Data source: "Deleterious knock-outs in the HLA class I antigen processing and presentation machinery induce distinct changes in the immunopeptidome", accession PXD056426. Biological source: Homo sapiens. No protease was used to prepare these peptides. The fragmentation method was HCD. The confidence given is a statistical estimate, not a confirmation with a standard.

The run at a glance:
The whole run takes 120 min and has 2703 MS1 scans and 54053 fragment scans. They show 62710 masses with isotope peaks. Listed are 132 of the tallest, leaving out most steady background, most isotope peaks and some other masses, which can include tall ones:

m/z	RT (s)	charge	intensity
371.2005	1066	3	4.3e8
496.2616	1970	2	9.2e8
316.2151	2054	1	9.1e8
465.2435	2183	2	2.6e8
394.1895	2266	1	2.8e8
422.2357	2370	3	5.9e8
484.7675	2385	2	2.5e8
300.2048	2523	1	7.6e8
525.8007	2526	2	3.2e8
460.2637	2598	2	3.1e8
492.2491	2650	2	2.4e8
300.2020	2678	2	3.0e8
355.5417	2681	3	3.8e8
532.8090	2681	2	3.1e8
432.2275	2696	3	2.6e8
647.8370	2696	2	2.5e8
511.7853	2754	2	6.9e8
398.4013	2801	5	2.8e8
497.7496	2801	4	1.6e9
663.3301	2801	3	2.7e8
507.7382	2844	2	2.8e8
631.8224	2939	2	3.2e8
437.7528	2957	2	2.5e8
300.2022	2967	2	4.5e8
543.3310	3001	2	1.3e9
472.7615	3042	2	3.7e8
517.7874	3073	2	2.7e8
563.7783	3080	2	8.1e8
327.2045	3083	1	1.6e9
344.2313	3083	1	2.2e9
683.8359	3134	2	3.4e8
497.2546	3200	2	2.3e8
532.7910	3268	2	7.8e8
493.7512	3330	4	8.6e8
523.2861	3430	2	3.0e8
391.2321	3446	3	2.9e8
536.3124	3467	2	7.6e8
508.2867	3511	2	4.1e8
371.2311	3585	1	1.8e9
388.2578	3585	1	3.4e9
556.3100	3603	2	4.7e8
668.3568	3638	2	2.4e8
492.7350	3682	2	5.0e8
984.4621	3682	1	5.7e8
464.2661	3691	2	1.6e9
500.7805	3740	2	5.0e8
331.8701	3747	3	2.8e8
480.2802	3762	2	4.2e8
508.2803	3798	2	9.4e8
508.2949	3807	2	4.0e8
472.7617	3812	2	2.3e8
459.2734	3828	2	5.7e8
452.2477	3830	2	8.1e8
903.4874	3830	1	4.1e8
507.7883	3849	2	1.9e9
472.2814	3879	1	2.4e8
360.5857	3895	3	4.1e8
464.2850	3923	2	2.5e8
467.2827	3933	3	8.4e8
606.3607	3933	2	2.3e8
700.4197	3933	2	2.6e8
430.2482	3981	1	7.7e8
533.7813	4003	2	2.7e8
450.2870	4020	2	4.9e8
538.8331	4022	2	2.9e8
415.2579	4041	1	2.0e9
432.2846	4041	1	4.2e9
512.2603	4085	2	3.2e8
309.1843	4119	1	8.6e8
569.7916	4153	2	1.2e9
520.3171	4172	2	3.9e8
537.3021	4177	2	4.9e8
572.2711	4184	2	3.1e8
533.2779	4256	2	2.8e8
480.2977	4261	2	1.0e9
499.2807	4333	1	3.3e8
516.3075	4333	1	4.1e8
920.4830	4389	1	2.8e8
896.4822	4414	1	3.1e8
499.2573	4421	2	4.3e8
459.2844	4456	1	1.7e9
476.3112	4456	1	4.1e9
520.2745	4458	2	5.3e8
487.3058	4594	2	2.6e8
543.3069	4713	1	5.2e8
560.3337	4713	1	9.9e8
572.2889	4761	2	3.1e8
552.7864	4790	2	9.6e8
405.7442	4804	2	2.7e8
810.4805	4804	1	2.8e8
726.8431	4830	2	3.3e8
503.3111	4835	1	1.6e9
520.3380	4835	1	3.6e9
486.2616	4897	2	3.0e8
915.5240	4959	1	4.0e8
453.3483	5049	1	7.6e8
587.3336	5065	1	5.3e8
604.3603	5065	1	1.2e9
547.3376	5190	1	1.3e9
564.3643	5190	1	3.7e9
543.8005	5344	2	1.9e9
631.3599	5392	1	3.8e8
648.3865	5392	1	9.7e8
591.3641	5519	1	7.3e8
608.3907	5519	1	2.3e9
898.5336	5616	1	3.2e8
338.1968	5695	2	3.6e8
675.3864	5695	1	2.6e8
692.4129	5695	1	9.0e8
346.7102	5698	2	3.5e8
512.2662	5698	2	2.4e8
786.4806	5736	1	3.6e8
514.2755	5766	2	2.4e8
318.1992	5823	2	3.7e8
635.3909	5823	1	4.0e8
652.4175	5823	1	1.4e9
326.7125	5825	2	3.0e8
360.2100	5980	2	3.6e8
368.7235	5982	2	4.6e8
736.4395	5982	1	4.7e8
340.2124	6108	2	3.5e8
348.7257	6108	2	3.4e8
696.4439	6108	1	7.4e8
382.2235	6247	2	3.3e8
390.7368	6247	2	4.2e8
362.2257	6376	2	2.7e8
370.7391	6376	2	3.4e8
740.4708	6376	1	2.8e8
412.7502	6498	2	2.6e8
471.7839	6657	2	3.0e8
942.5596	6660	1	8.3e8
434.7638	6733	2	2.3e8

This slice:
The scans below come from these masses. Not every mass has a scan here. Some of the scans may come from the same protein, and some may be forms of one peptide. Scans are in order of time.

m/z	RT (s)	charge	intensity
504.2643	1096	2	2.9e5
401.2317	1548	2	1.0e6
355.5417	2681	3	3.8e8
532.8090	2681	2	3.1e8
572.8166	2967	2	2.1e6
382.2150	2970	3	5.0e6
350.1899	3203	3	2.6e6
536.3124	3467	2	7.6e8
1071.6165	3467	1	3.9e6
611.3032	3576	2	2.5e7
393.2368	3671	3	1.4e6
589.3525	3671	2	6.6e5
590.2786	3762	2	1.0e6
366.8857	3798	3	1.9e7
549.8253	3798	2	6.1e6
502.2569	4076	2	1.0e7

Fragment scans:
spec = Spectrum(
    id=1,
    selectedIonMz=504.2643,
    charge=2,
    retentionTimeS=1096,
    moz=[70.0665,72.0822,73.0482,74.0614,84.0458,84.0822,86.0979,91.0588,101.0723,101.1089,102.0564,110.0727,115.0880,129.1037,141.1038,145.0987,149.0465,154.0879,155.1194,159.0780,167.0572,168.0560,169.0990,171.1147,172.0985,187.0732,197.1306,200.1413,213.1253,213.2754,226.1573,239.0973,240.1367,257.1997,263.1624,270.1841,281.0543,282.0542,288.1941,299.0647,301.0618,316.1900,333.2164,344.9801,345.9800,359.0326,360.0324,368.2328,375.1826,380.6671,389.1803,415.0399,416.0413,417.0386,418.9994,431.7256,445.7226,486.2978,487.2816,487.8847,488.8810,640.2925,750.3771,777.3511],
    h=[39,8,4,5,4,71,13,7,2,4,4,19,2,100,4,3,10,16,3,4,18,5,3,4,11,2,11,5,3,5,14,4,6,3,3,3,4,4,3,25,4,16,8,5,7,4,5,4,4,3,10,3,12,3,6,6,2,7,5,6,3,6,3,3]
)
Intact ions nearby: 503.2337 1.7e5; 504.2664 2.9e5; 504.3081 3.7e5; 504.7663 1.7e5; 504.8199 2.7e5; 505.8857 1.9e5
Proposed peptide: KEMGGHHIV
Estimated probability: 90%
From: Hypoxanthine-guanine phosphoribosyltransferase (HPRT1, P00492)
Peak annotations: 72.0822 = imm(V), 84.0458 = imm(E-H2O), 84.0822 = imm(K-NH3), 86.0979 = imm(L/I), 101.1089 = a1, 102.0564 = imm(E), 110.0727 = imm(H), 240.1367 = b2-H2O, 368.2328 = y3, 380.6671 = b7-NH3^2+, 445.7226 = b8^2+, 487.2816 = y4-H2O, 640.2925 = b6, 750.3771 = y7, 777.3511 = b7

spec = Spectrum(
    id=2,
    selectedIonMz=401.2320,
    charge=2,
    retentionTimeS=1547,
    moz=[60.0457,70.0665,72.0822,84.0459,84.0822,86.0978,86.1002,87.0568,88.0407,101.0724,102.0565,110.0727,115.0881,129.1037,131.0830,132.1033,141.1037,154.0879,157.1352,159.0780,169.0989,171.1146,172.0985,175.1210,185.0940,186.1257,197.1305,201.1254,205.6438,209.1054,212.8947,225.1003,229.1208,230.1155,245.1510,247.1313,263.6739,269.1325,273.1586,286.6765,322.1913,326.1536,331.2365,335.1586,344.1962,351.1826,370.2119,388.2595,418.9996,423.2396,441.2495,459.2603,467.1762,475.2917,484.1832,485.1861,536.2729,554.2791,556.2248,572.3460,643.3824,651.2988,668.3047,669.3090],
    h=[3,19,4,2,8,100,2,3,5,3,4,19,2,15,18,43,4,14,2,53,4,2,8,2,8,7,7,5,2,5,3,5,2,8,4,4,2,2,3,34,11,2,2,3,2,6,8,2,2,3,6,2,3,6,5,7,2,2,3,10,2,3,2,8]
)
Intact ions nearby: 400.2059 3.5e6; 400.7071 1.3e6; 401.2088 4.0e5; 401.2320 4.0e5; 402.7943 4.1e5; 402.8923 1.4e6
Proposed peptide: SAAPSGKAI
Estimated probability: 95%
Alternatives: SAAPSKAGL, 5%
The fragments do not clearly separate these candidates.
From: tRNA (34-2'-O)-methyltransferase regulator WDR6 (WDR6, Q9NNW5)
Peak annotations, taking the likeliest candidate: 60.0457 = a1, 70.0665 = imm(P), 84.0822 = imm(K-NH3), 86.0978 = imm(L/I), 131.0830 = a2, 132.1033 = y1, 141.1037 = internal AP-CO, 159.0780 = b2, 169.0989 = internal AP, 185.0940 = internal PS, 186.1257 = internal GK, 230.1155 = b3, 273.1586 = internal SGK, 286.6765 = y6^2+, 322.1913 = y7^2+, 331.2365 = y3, 344.1962 = internal SGKA, 370.2119 = internal PSGK, 388.2595 = y4, 441.2495 = internal PSGKA, 475.2917 = y5, 572.3460 = y6, 643.3824 = y7

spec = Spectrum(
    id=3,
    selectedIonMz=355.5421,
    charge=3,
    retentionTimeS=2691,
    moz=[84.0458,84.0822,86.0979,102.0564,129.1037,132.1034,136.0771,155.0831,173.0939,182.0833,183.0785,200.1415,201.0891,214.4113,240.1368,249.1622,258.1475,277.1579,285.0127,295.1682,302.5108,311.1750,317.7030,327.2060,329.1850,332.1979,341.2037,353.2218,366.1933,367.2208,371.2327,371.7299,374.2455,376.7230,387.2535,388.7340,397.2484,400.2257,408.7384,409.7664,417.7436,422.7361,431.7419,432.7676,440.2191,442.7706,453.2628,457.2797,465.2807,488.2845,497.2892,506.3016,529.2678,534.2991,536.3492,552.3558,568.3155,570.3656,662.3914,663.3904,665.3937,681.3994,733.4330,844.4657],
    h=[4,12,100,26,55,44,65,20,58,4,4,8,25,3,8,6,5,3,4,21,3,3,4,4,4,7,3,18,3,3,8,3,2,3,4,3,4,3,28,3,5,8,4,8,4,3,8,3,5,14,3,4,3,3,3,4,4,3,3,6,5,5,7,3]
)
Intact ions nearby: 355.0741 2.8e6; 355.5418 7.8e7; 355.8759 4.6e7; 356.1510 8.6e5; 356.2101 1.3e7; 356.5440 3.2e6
Proposed peptide: AEAKEKIYL
Estimated probability: 99%
From: Leucine--tRNA ligase, cytoplasmic (LARS1, Q9P2J5)
Peak annotations: 84.0458 = imm(E-H2O), 84.0822 = imm(K-NH3), 86.0979 = imm(L/I), 102.0564 = imm(E), 132.1034 = y1, 136.0771 = imm(Y), 173.0939 = a2, 183.0785 = b2-H2O, 200.1415 = internal AK, 201.0891 = b2, 240.1368 = internal KE-H2O, 258.1475 = internal KE, 277.1579 = y2-H2O, 295.1682 = y2, 329.1850 = b6^2+, 353.2218 = internal EKI-H2O, 371.2327 = internal EKI, 376.7230 = b7-H2O^2+, 388.7340 = y6-NH3^2+, 397.2484 = y6^2+, 400.2257 = b4, 432.7676 = y7^2+, 457.2797 = internal AKEK, 488.2845 = y8-H2O^2+, 497.2892 = y8^2+, 529.2678 = b5, 534.2991 = internal EKIY, 536.3492 = y4, 665.3937 = y5

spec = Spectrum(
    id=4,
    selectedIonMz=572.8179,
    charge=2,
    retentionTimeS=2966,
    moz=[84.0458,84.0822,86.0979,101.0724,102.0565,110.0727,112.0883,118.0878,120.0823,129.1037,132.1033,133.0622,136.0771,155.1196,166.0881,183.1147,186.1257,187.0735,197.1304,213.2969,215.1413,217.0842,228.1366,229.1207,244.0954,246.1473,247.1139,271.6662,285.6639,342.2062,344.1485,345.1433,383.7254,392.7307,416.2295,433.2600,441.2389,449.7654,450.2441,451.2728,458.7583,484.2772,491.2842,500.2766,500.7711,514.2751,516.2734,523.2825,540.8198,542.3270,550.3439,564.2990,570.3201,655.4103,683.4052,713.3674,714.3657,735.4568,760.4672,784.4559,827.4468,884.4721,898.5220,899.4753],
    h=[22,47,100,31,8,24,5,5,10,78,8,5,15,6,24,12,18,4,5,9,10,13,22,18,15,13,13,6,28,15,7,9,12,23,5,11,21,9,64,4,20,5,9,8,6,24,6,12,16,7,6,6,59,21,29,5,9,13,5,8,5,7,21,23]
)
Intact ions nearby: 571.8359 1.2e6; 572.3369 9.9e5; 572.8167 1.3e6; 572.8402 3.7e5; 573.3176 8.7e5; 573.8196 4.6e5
Proposed peptide: RLYHITDQV
Estimated probability: 99%
From: N-acetyllactosaminide beta-1,3-N-acetylglucosaminyltransferase 2 (B3GNT2, Q9NY97)
Peak annotations: 84.0458 = imm(Q-NH3), 86.0979 = imm(L/I), 101.0724 = imm(Q), 110.0727 = imm(H), 112.0883 = imm(R-NH3), 118.0878 = y1, 136.0771 = imm(Y), 197.1304 = internal IT-H2O, 215.1413 = internal IT, 217.0842 = internal TD, 228.1366 = y2-H2O, 229.1207 = y2-NH3, 244.0954 = internal DQ, 246.1473 = y2, 285.6639 = b4^2+, 342.2062 = b5^2+, 344.1485 = y3-NH3, 345.1433 = internal TDQ, 383.7254 = b6-H2O^2+, 392.7307 = b6^2+, 416.2295 = b3-NH3, 433.2600 = b3, 441.2389 = b7-H2O^2+, 450.2441 = b7^2+, 514.2751 = b8^2+, 542.3270 = a4, 564.2990 = precursor-NH3^2+, 570.3201 = b4, 655.4103 = a5, 683.4052 = b5, 784.4559 = b6, 899.4753 = b7

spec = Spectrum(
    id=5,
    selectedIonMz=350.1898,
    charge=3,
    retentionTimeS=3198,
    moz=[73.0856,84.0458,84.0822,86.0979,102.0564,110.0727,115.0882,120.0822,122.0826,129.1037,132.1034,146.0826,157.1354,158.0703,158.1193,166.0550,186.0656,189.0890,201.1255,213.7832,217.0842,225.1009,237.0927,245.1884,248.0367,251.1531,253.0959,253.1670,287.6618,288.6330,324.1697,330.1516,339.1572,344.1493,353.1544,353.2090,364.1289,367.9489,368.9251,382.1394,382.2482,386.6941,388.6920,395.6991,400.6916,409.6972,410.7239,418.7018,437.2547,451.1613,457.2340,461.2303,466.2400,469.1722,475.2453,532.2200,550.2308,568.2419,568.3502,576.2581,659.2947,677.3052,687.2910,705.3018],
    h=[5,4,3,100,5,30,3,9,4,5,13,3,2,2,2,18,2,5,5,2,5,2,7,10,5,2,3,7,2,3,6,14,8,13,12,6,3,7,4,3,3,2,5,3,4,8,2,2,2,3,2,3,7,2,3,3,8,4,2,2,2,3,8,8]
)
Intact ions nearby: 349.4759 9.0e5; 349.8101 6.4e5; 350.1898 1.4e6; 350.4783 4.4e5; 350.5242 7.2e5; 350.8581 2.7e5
Proposed peptide: VEDHSVHLL
Estimated probability: 99%
From: Thymidylate kinase (DTYMK, P23919)
Peak annotations: 84.0458 = imm(E-H2O), 86.0979 = imm(L/I), 102.0564 = imm(E), 110.0727 = imm(H), 132.1034 = y1, 201.1255 = a2, 225.1009 = internal HS, 245.1884 = y2, 251.1531 = internal HL, 253.0959 = internal DH, 324.1697 = internal HSV, 344.1493 = b3, 353.2090 = y6^2+, 364.1289 = internal EDH-H2O, 382.1394 = internal EDH, 382.2482 = y3, 410.7239 = y7^2+, 437.2547 = internal SVHL, 461.2303 = internal HSVH, 466.2400 = y8-H2O^2+, 469.1722 = internal EDHS, 475.2453 = y8^2+, 550.2308 = b5-H2O, 568.2419 = b5, 568.3502 = y5

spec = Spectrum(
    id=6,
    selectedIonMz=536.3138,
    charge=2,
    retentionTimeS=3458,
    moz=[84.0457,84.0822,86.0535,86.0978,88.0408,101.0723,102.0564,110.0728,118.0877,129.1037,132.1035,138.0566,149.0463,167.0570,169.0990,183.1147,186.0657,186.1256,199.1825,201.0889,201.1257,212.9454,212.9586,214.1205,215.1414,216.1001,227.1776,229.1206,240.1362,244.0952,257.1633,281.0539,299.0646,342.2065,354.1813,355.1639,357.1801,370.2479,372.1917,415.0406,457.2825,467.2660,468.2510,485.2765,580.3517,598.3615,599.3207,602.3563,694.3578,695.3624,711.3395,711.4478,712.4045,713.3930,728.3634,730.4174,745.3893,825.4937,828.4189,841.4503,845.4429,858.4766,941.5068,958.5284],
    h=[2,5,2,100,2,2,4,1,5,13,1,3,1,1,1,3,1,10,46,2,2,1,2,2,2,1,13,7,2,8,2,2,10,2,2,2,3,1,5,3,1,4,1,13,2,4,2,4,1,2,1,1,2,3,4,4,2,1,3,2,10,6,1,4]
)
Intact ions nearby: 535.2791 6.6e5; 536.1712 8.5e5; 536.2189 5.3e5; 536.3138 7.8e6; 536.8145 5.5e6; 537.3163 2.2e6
Proposed peptide: ILDQKINEV
Estimated probability: 99%
From: Ornithine decarboxylase (ODC1, P11926)
Peak annotations: 84.0457 = imm(E-H2O), 84.0822 = imm(K-NH3), 86.0978 = imm(L/I), 88.0408 = imm(D), 101.0723 = imm(Q), 102.0564 = imm(E), 118.0877 = y1, 199.1825 = a2, 216.1001 = internal DQ-CO, 227.1776 = b2, 229.1206 = y2-H2O, 244.0952 = internal DQ, 257.1633 = internal QK, 342.2065 = b3, 357.1801 = internal LDQ, 370.2479 = internal QKI, 372.1917 = internal DQK, 485.2765 = internal LDQK, 580.3517 = b5-H2O, 598.3615 = b5, 602.3563 = y5, 711.4478 = b6, 712.4045 = y6-H2O, 713.3930 = y6-NH3, 730.4174 = y6, 825.4937 = b7, 828.4189 = y7-NH3, 845.4429 = y7, 941.5068 = y8-NH3, 958.5284 = y8

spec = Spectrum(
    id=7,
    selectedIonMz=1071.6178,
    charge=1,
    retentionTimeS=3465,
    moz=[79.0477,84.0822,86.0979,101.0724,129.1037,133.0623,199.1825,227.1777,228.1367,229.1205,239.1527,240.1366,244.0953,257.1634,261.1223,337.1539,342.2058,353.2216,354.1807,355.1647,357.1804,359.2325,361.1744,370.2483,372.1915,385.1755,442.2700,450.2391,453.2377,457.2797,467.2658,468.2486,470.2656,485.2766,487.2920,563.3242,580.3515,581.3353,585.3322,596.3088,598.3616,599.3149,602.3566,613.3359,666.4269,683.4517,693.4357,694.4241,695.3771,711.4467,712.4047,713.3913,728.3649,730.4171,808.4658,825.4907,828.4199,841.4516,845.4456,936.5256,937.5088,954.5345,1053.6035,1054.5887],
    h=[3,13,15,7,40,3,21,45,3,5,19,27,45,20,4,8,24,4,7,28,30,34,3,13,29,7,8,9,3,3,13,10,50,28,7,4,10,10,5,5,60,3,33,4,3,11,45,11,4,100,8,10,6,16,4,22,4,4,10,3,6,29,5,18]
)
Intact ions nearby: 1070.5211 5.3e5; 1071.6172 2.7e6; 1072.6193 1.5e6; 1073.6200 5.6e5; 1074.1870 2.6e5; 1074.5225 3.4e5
Same neutral mass as scan 6, in a different charge state and at about the same time. Shared peaks include scan 6's b2, b3, b5, b6, b7, y5, y6 and y7.
Proposed peptide: ILDQKINEV
Estimated probability: 99%
From: Ornithine decarboxylase (ODC1, P11926)
Peak annotations: 84.0822 = imm(K-NH3), 86.0979 = imm(L/I), 101.0724 = imm(Q), 199.1825 = a2, 227.1777 = b2, 228.1367 = internal IN, 229.1205 = y2-H2O, 244.0953 = internal DQ, 257.1634 = internal QK, 342.2058 = b3, 357.1804 = internal LDQ, 361.1744 = y3, 370.2483 = internal QKI, 372.1915 = internal DQK, 442.2700 = a4, 453.2377 = b4-NH3, 470.2656 = b4, 485.2766 = internal LDQK, 580.3515 = b5-H2O, 581.3353 = b5-NH3, 585.3322 = y5-NH3, 598.3616 = b5, 602.3566 = y5, 683.4517 = a6, 693.4357 = b6-H2O, 694.4241 = b6-NH3, 711.4467 = b6, 712.4047 = y6-H2O, 713.3913 = y6-NH3, 730.4171 = y6, 808.4658 = b7-NH3, 825.4907 = b7, 828.4199 = y7-NH3, 845.4456 = y7, 936.5256 = b8-H2O, 937.5088 = b8-NH3, 954.5345 = b8, 1053.6035 = precursor-H2O, 1054.5887 = precursor-NH3

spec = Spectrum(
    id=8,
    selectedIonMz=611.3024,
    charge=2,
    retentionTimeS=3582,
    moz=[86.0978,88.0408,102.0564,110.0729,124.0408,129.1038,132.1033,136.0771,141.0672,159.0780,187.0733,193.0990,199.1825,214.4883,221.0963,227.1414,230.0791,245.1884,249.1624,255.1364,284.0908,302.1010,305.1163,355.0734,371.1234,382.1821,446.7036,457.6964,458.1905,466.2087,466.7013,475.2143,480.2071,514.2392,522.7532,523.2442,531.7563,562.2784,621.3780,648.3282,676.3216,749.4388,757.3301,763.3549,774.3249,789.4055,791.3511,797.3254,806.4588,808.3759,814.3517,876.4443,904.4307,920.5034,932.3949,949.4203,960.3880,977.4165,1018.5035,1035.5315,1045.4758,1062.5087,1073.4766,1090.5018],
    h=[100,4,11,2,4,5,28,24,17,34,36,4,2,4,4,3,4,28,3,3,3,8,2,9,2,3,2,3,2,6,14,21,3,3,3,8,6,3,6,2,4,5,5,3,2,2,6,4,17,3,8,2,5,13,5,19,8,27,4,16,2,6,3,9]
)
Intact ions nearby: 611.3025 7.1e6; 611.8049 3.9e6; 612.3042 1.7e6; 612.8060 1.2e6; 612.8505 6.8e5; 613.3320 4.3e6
Proposed peptide: GEDNGQRGYLL
Estimated probability: 99%
From: Alkyldihydroxyacetonephosphate synthase, peroxisomal (AGPS, O00116)
Peak annotations: 86.0978 = imm(L/I), 88.0408 = imm(D), 102.0564 = imm(E), 132.1033 = y1, 136.0771 = imm(Y), 159.0780 = a2, 187.0733 = b2, 193.0990 = internal GY-CO, 221.0963 = internal GY, 230.0791 = internal DN, 245.1884 = y2, 284.0908 = b3-H2O, 302.1010 = b3, 480.2071 = b9-H2O^2+, 621.3780 = y5, 749.4388 = y6, 757.3301 = b7, 797.3254 = b8-NH3, 806.4588 = y7, 814.3517 = b8, 920.5034 = y8, 949.4203 = a9, 960.3880 = b9-NH3, 977.4165 = b9, 1018.5035 = y9-NH3, 1035.5315 = y9, 1062.5087 = a10, 1073.4766 = b10-NH3, 1090.5018 = b10

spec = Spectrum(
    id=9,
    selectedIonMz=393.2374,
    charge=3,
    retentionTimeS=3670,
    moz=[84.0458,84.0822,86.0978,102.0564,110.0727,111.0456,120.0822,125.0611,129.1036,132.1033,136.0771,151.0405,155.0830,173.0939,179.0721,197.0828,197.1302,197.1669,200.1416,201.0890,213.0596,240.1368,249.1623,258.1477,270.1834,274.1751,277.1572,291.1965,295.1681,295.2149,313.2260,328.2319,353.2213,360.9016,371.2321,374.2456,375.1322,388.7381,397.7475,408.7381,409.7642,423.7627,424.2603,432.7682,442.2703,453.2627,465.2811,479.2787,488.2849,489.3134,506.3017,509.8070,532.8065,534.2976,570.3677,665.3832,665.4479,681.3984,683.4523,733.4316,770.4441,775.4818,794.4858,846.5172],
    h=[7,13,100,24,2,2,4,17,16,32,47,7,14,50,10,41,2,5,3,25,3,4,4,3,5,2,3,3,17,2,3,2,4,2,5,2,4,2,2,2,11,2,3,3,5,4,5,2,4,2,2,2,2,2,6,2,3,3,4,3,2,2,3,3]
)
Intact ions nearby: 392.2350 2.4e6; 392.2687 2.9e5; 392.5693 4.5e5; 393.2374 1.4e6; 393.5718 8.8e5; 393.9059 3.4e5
Against scan 3, this peptide measures about 113.09 Da heavier. Recurring here: scan 3's y1, y2 and y7^2+.
Proposed peptide: LAEAKEKIYL
Estimated probability: 99%
From: Leucine--tRNA ligase, cytoplasmic (LARS1, Q9P2J5)
Peak annotations: 84.0458 = imm(E-H2O), 84.0822 = imm(K-NH3), 86.0978 = imm(L/I), 102.0564 = imm(E), 132.1033 = y1, 136.0771 = imm(Y), 277.1572 = y2-H2O, 295.1681 = y2, 353.2213 = internal EKI-H2O, 371.2321 = internal EKI, 388.7381 = y6-NH3^2+, 423.7627 = y7-H2O^2+, 424.2603 = y7-NH3^2+, 432.7682 = y7^2+, 442.2703 = b8^2+, 488.2849 = y8-H2O^2+, 532.8065 = y9^2+, 534.2976 = internal EKIY, 770.4441 = b7, 775.4818 = y6-H2O, 846.5172 = y7-H2O

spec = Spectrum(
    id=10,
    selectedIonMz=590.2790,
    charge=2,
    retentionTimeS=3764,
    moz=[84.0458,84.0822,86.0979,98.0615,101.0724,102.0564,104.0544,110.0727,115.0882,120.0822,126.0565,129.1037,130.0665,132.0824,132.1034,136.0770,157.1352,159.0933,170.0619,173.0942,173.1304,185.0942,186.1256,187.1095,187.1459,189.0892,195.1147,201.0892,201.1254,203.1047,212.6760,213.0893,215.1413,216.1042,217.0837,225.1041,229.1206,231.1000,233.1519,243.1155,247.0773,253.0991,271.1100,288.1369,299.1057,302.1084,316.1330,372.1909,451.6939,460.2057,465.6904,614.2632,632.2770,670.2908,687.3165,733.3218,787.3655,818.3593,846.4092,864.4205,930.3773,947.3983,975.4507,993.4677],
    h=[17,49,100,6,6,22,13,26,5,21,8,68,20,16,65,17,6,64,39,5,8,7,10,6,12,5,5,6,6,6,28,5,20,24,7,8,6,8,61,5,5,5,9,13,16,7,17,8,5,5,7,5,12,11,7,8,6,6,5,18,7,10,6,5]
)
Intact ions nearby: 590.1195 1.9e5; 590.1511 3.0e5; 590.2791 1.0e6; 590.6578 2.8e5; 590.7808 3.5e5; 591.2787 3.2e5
Proposed peptide: WEGKADMETL
Estimated probability: 99%
From: Threonine--tRNA ligase 1, cytoplasmic (TARS1, P26639)
Peak annotations: 84.0458 = imm(E-H2O), 84.0822 = imm(K-NH3), 86.0979 = imm(L/I), 102.0564 = imm(E), 104.0544 = imm(M), 132.1034 = y1, 159.0933 = imm(W), 186.1256 = internal GK, 203.1047 = internal ET-CO, 213.0893 = internal ET-H2O, 215.1413 = y2-H2O, 231.1000 = internal ET, 233.1519 = y2, 247.0773 = internal DM, 288.1369 = a2, 316.1330 = b2, 372.1909 = internal GKAD, 465.6904 = b8-NH3^2+, 670.2908 = b6-NH3, 687.3165 = b6, 818.3593 = b7, 846.4092 = y8-H2O, 864.4205 = y8, 930.3773 = b8-NH3, 947.3983 = b8, 975.4507 = y9-H2O, 993.4677 = y9

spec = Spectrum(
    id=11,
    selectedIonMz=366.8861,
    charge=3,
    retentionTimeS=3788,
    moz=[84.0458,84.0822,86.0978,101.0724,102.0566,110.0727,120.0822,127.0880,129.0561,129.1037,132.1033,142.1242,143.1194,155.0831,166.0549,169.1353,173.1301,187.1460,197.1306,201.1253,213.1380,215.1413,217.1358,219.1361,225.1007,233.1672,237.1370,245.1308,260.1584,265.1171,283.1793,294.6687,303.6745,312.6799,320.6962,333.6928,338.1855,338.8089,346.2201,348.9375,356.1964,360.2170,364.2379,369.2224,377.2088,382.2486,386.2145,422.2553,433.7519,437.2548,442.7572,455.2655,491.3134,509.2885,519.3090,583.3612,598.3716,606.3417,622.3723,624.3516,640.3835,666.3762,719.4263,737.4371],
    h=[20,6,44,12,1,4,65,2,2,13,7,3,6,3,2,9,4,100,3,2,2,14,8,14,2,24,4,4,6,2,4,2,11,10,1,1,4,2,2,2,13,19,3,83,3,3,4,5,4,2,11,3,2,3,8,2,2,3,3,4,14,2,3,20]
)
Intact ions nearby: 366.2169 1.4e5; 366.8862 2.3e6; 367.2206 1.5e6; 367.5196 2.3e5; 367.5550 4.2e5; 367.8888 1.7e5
Proposed peptide: TLFPGKVHSL
Estimated probability: 99%
From: tRNA (34-2'-O)-methyltransferase regulator WDR6 (WDR6, Q9NNW5)
Peak annotations: 84.0822 = imm(K-NH3), 86.0978 = imm(L/I), 110.0727 = imm(H), 120.0822 = imm(F), 127.0880 = internal PG-CO, 132.1033 = y1, 155.0831 = internal PG, 187.1460 = a2, 197.1306 = b2-H2O, 201.1253 = y2-H2O, 215.1413 = b2, 217.1358 = internal FP-CO, 219.1361 = y2, 225.1007 = internal HS, 237.1370 = internal VH, 245.1308 = internal FP, 283.1793 = y5-H2O^2+, 320.6962 = y6^2+, 338.1855 = y3-H2O, 356.1964 = y3, 360.2170 = y7-H2O^2+, 369.2224 = y7^2+, 382.2486 = internal PGKV, 422.2553 = internal GKVH, 433.7519 = y8-H2O^2+, 437.2548 = y4-H2O, 442.7572 = y8^2+, 455.2655 = y4, 519.3090 = internal PGKVH, 583.3612 = y5, 606.3417 = internal PGKVHS, 622.3723 = y6-H2O, 640.3835 = y6, 719.4263 = y7-H2O, 737.4371 = y7

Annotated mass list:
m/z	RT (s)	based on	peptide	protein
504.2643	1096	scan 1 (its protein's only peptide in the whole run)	KEMGGHHIV	HPRT1 (rests on one peptide)
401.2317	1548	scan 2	SAAPSGKAI	WDR6
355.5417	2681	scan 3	AEAKEKIYL	LARS1
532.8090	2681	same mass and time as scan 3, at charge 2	AEAKEKIYL	LARS1
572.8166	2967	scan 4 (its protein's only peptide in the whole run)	RLYHITDQV	B3GNT2 (rests on one peptide)
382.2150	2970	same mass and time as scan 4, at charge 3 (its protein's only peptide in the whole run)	RLYHITDQV	B3GNT2 (rests on one peptide)
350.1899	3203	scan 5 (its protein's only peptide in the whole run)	VEDHSVHLL	DTYMK (rests on one peptide)
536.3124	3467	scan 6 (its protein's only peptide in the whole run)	ILDQKINEV	ODC1 (rests on one peptide)
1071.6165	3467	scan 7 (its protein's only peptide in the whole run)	ILDQKINEV	ODC1 (rests on one peptide)
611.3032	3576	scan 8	GEDNGQRGYLL	AGPS
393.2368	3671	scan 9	LAEAKEKIYL	LARS1
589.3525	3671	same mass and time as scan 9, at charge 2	LAEAKEKIYL	LARS1
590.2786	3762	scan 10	WEGKADMETL	TARS1
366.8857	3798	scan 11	TLFPGKVHSL	WDR6
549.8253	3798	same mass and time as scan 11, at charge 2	TLFPGKVHSL	WDR6
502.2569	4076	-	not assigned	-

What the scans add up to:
- Scans 2 and 11: 2 peptides of tRNA (34-2'-O)-methyltransferase regulator WDR6 (WDR6, Q9NNW5). These scans cover residues 432-441 and 468-476 of its 1121 residues.
- Scans 3 and 9: 2 peptides of Leucine--tRNA ligase, cytoplasmic (LARS1, Q9P2J5). These scans cover residues 460-469 of its 1176 residues.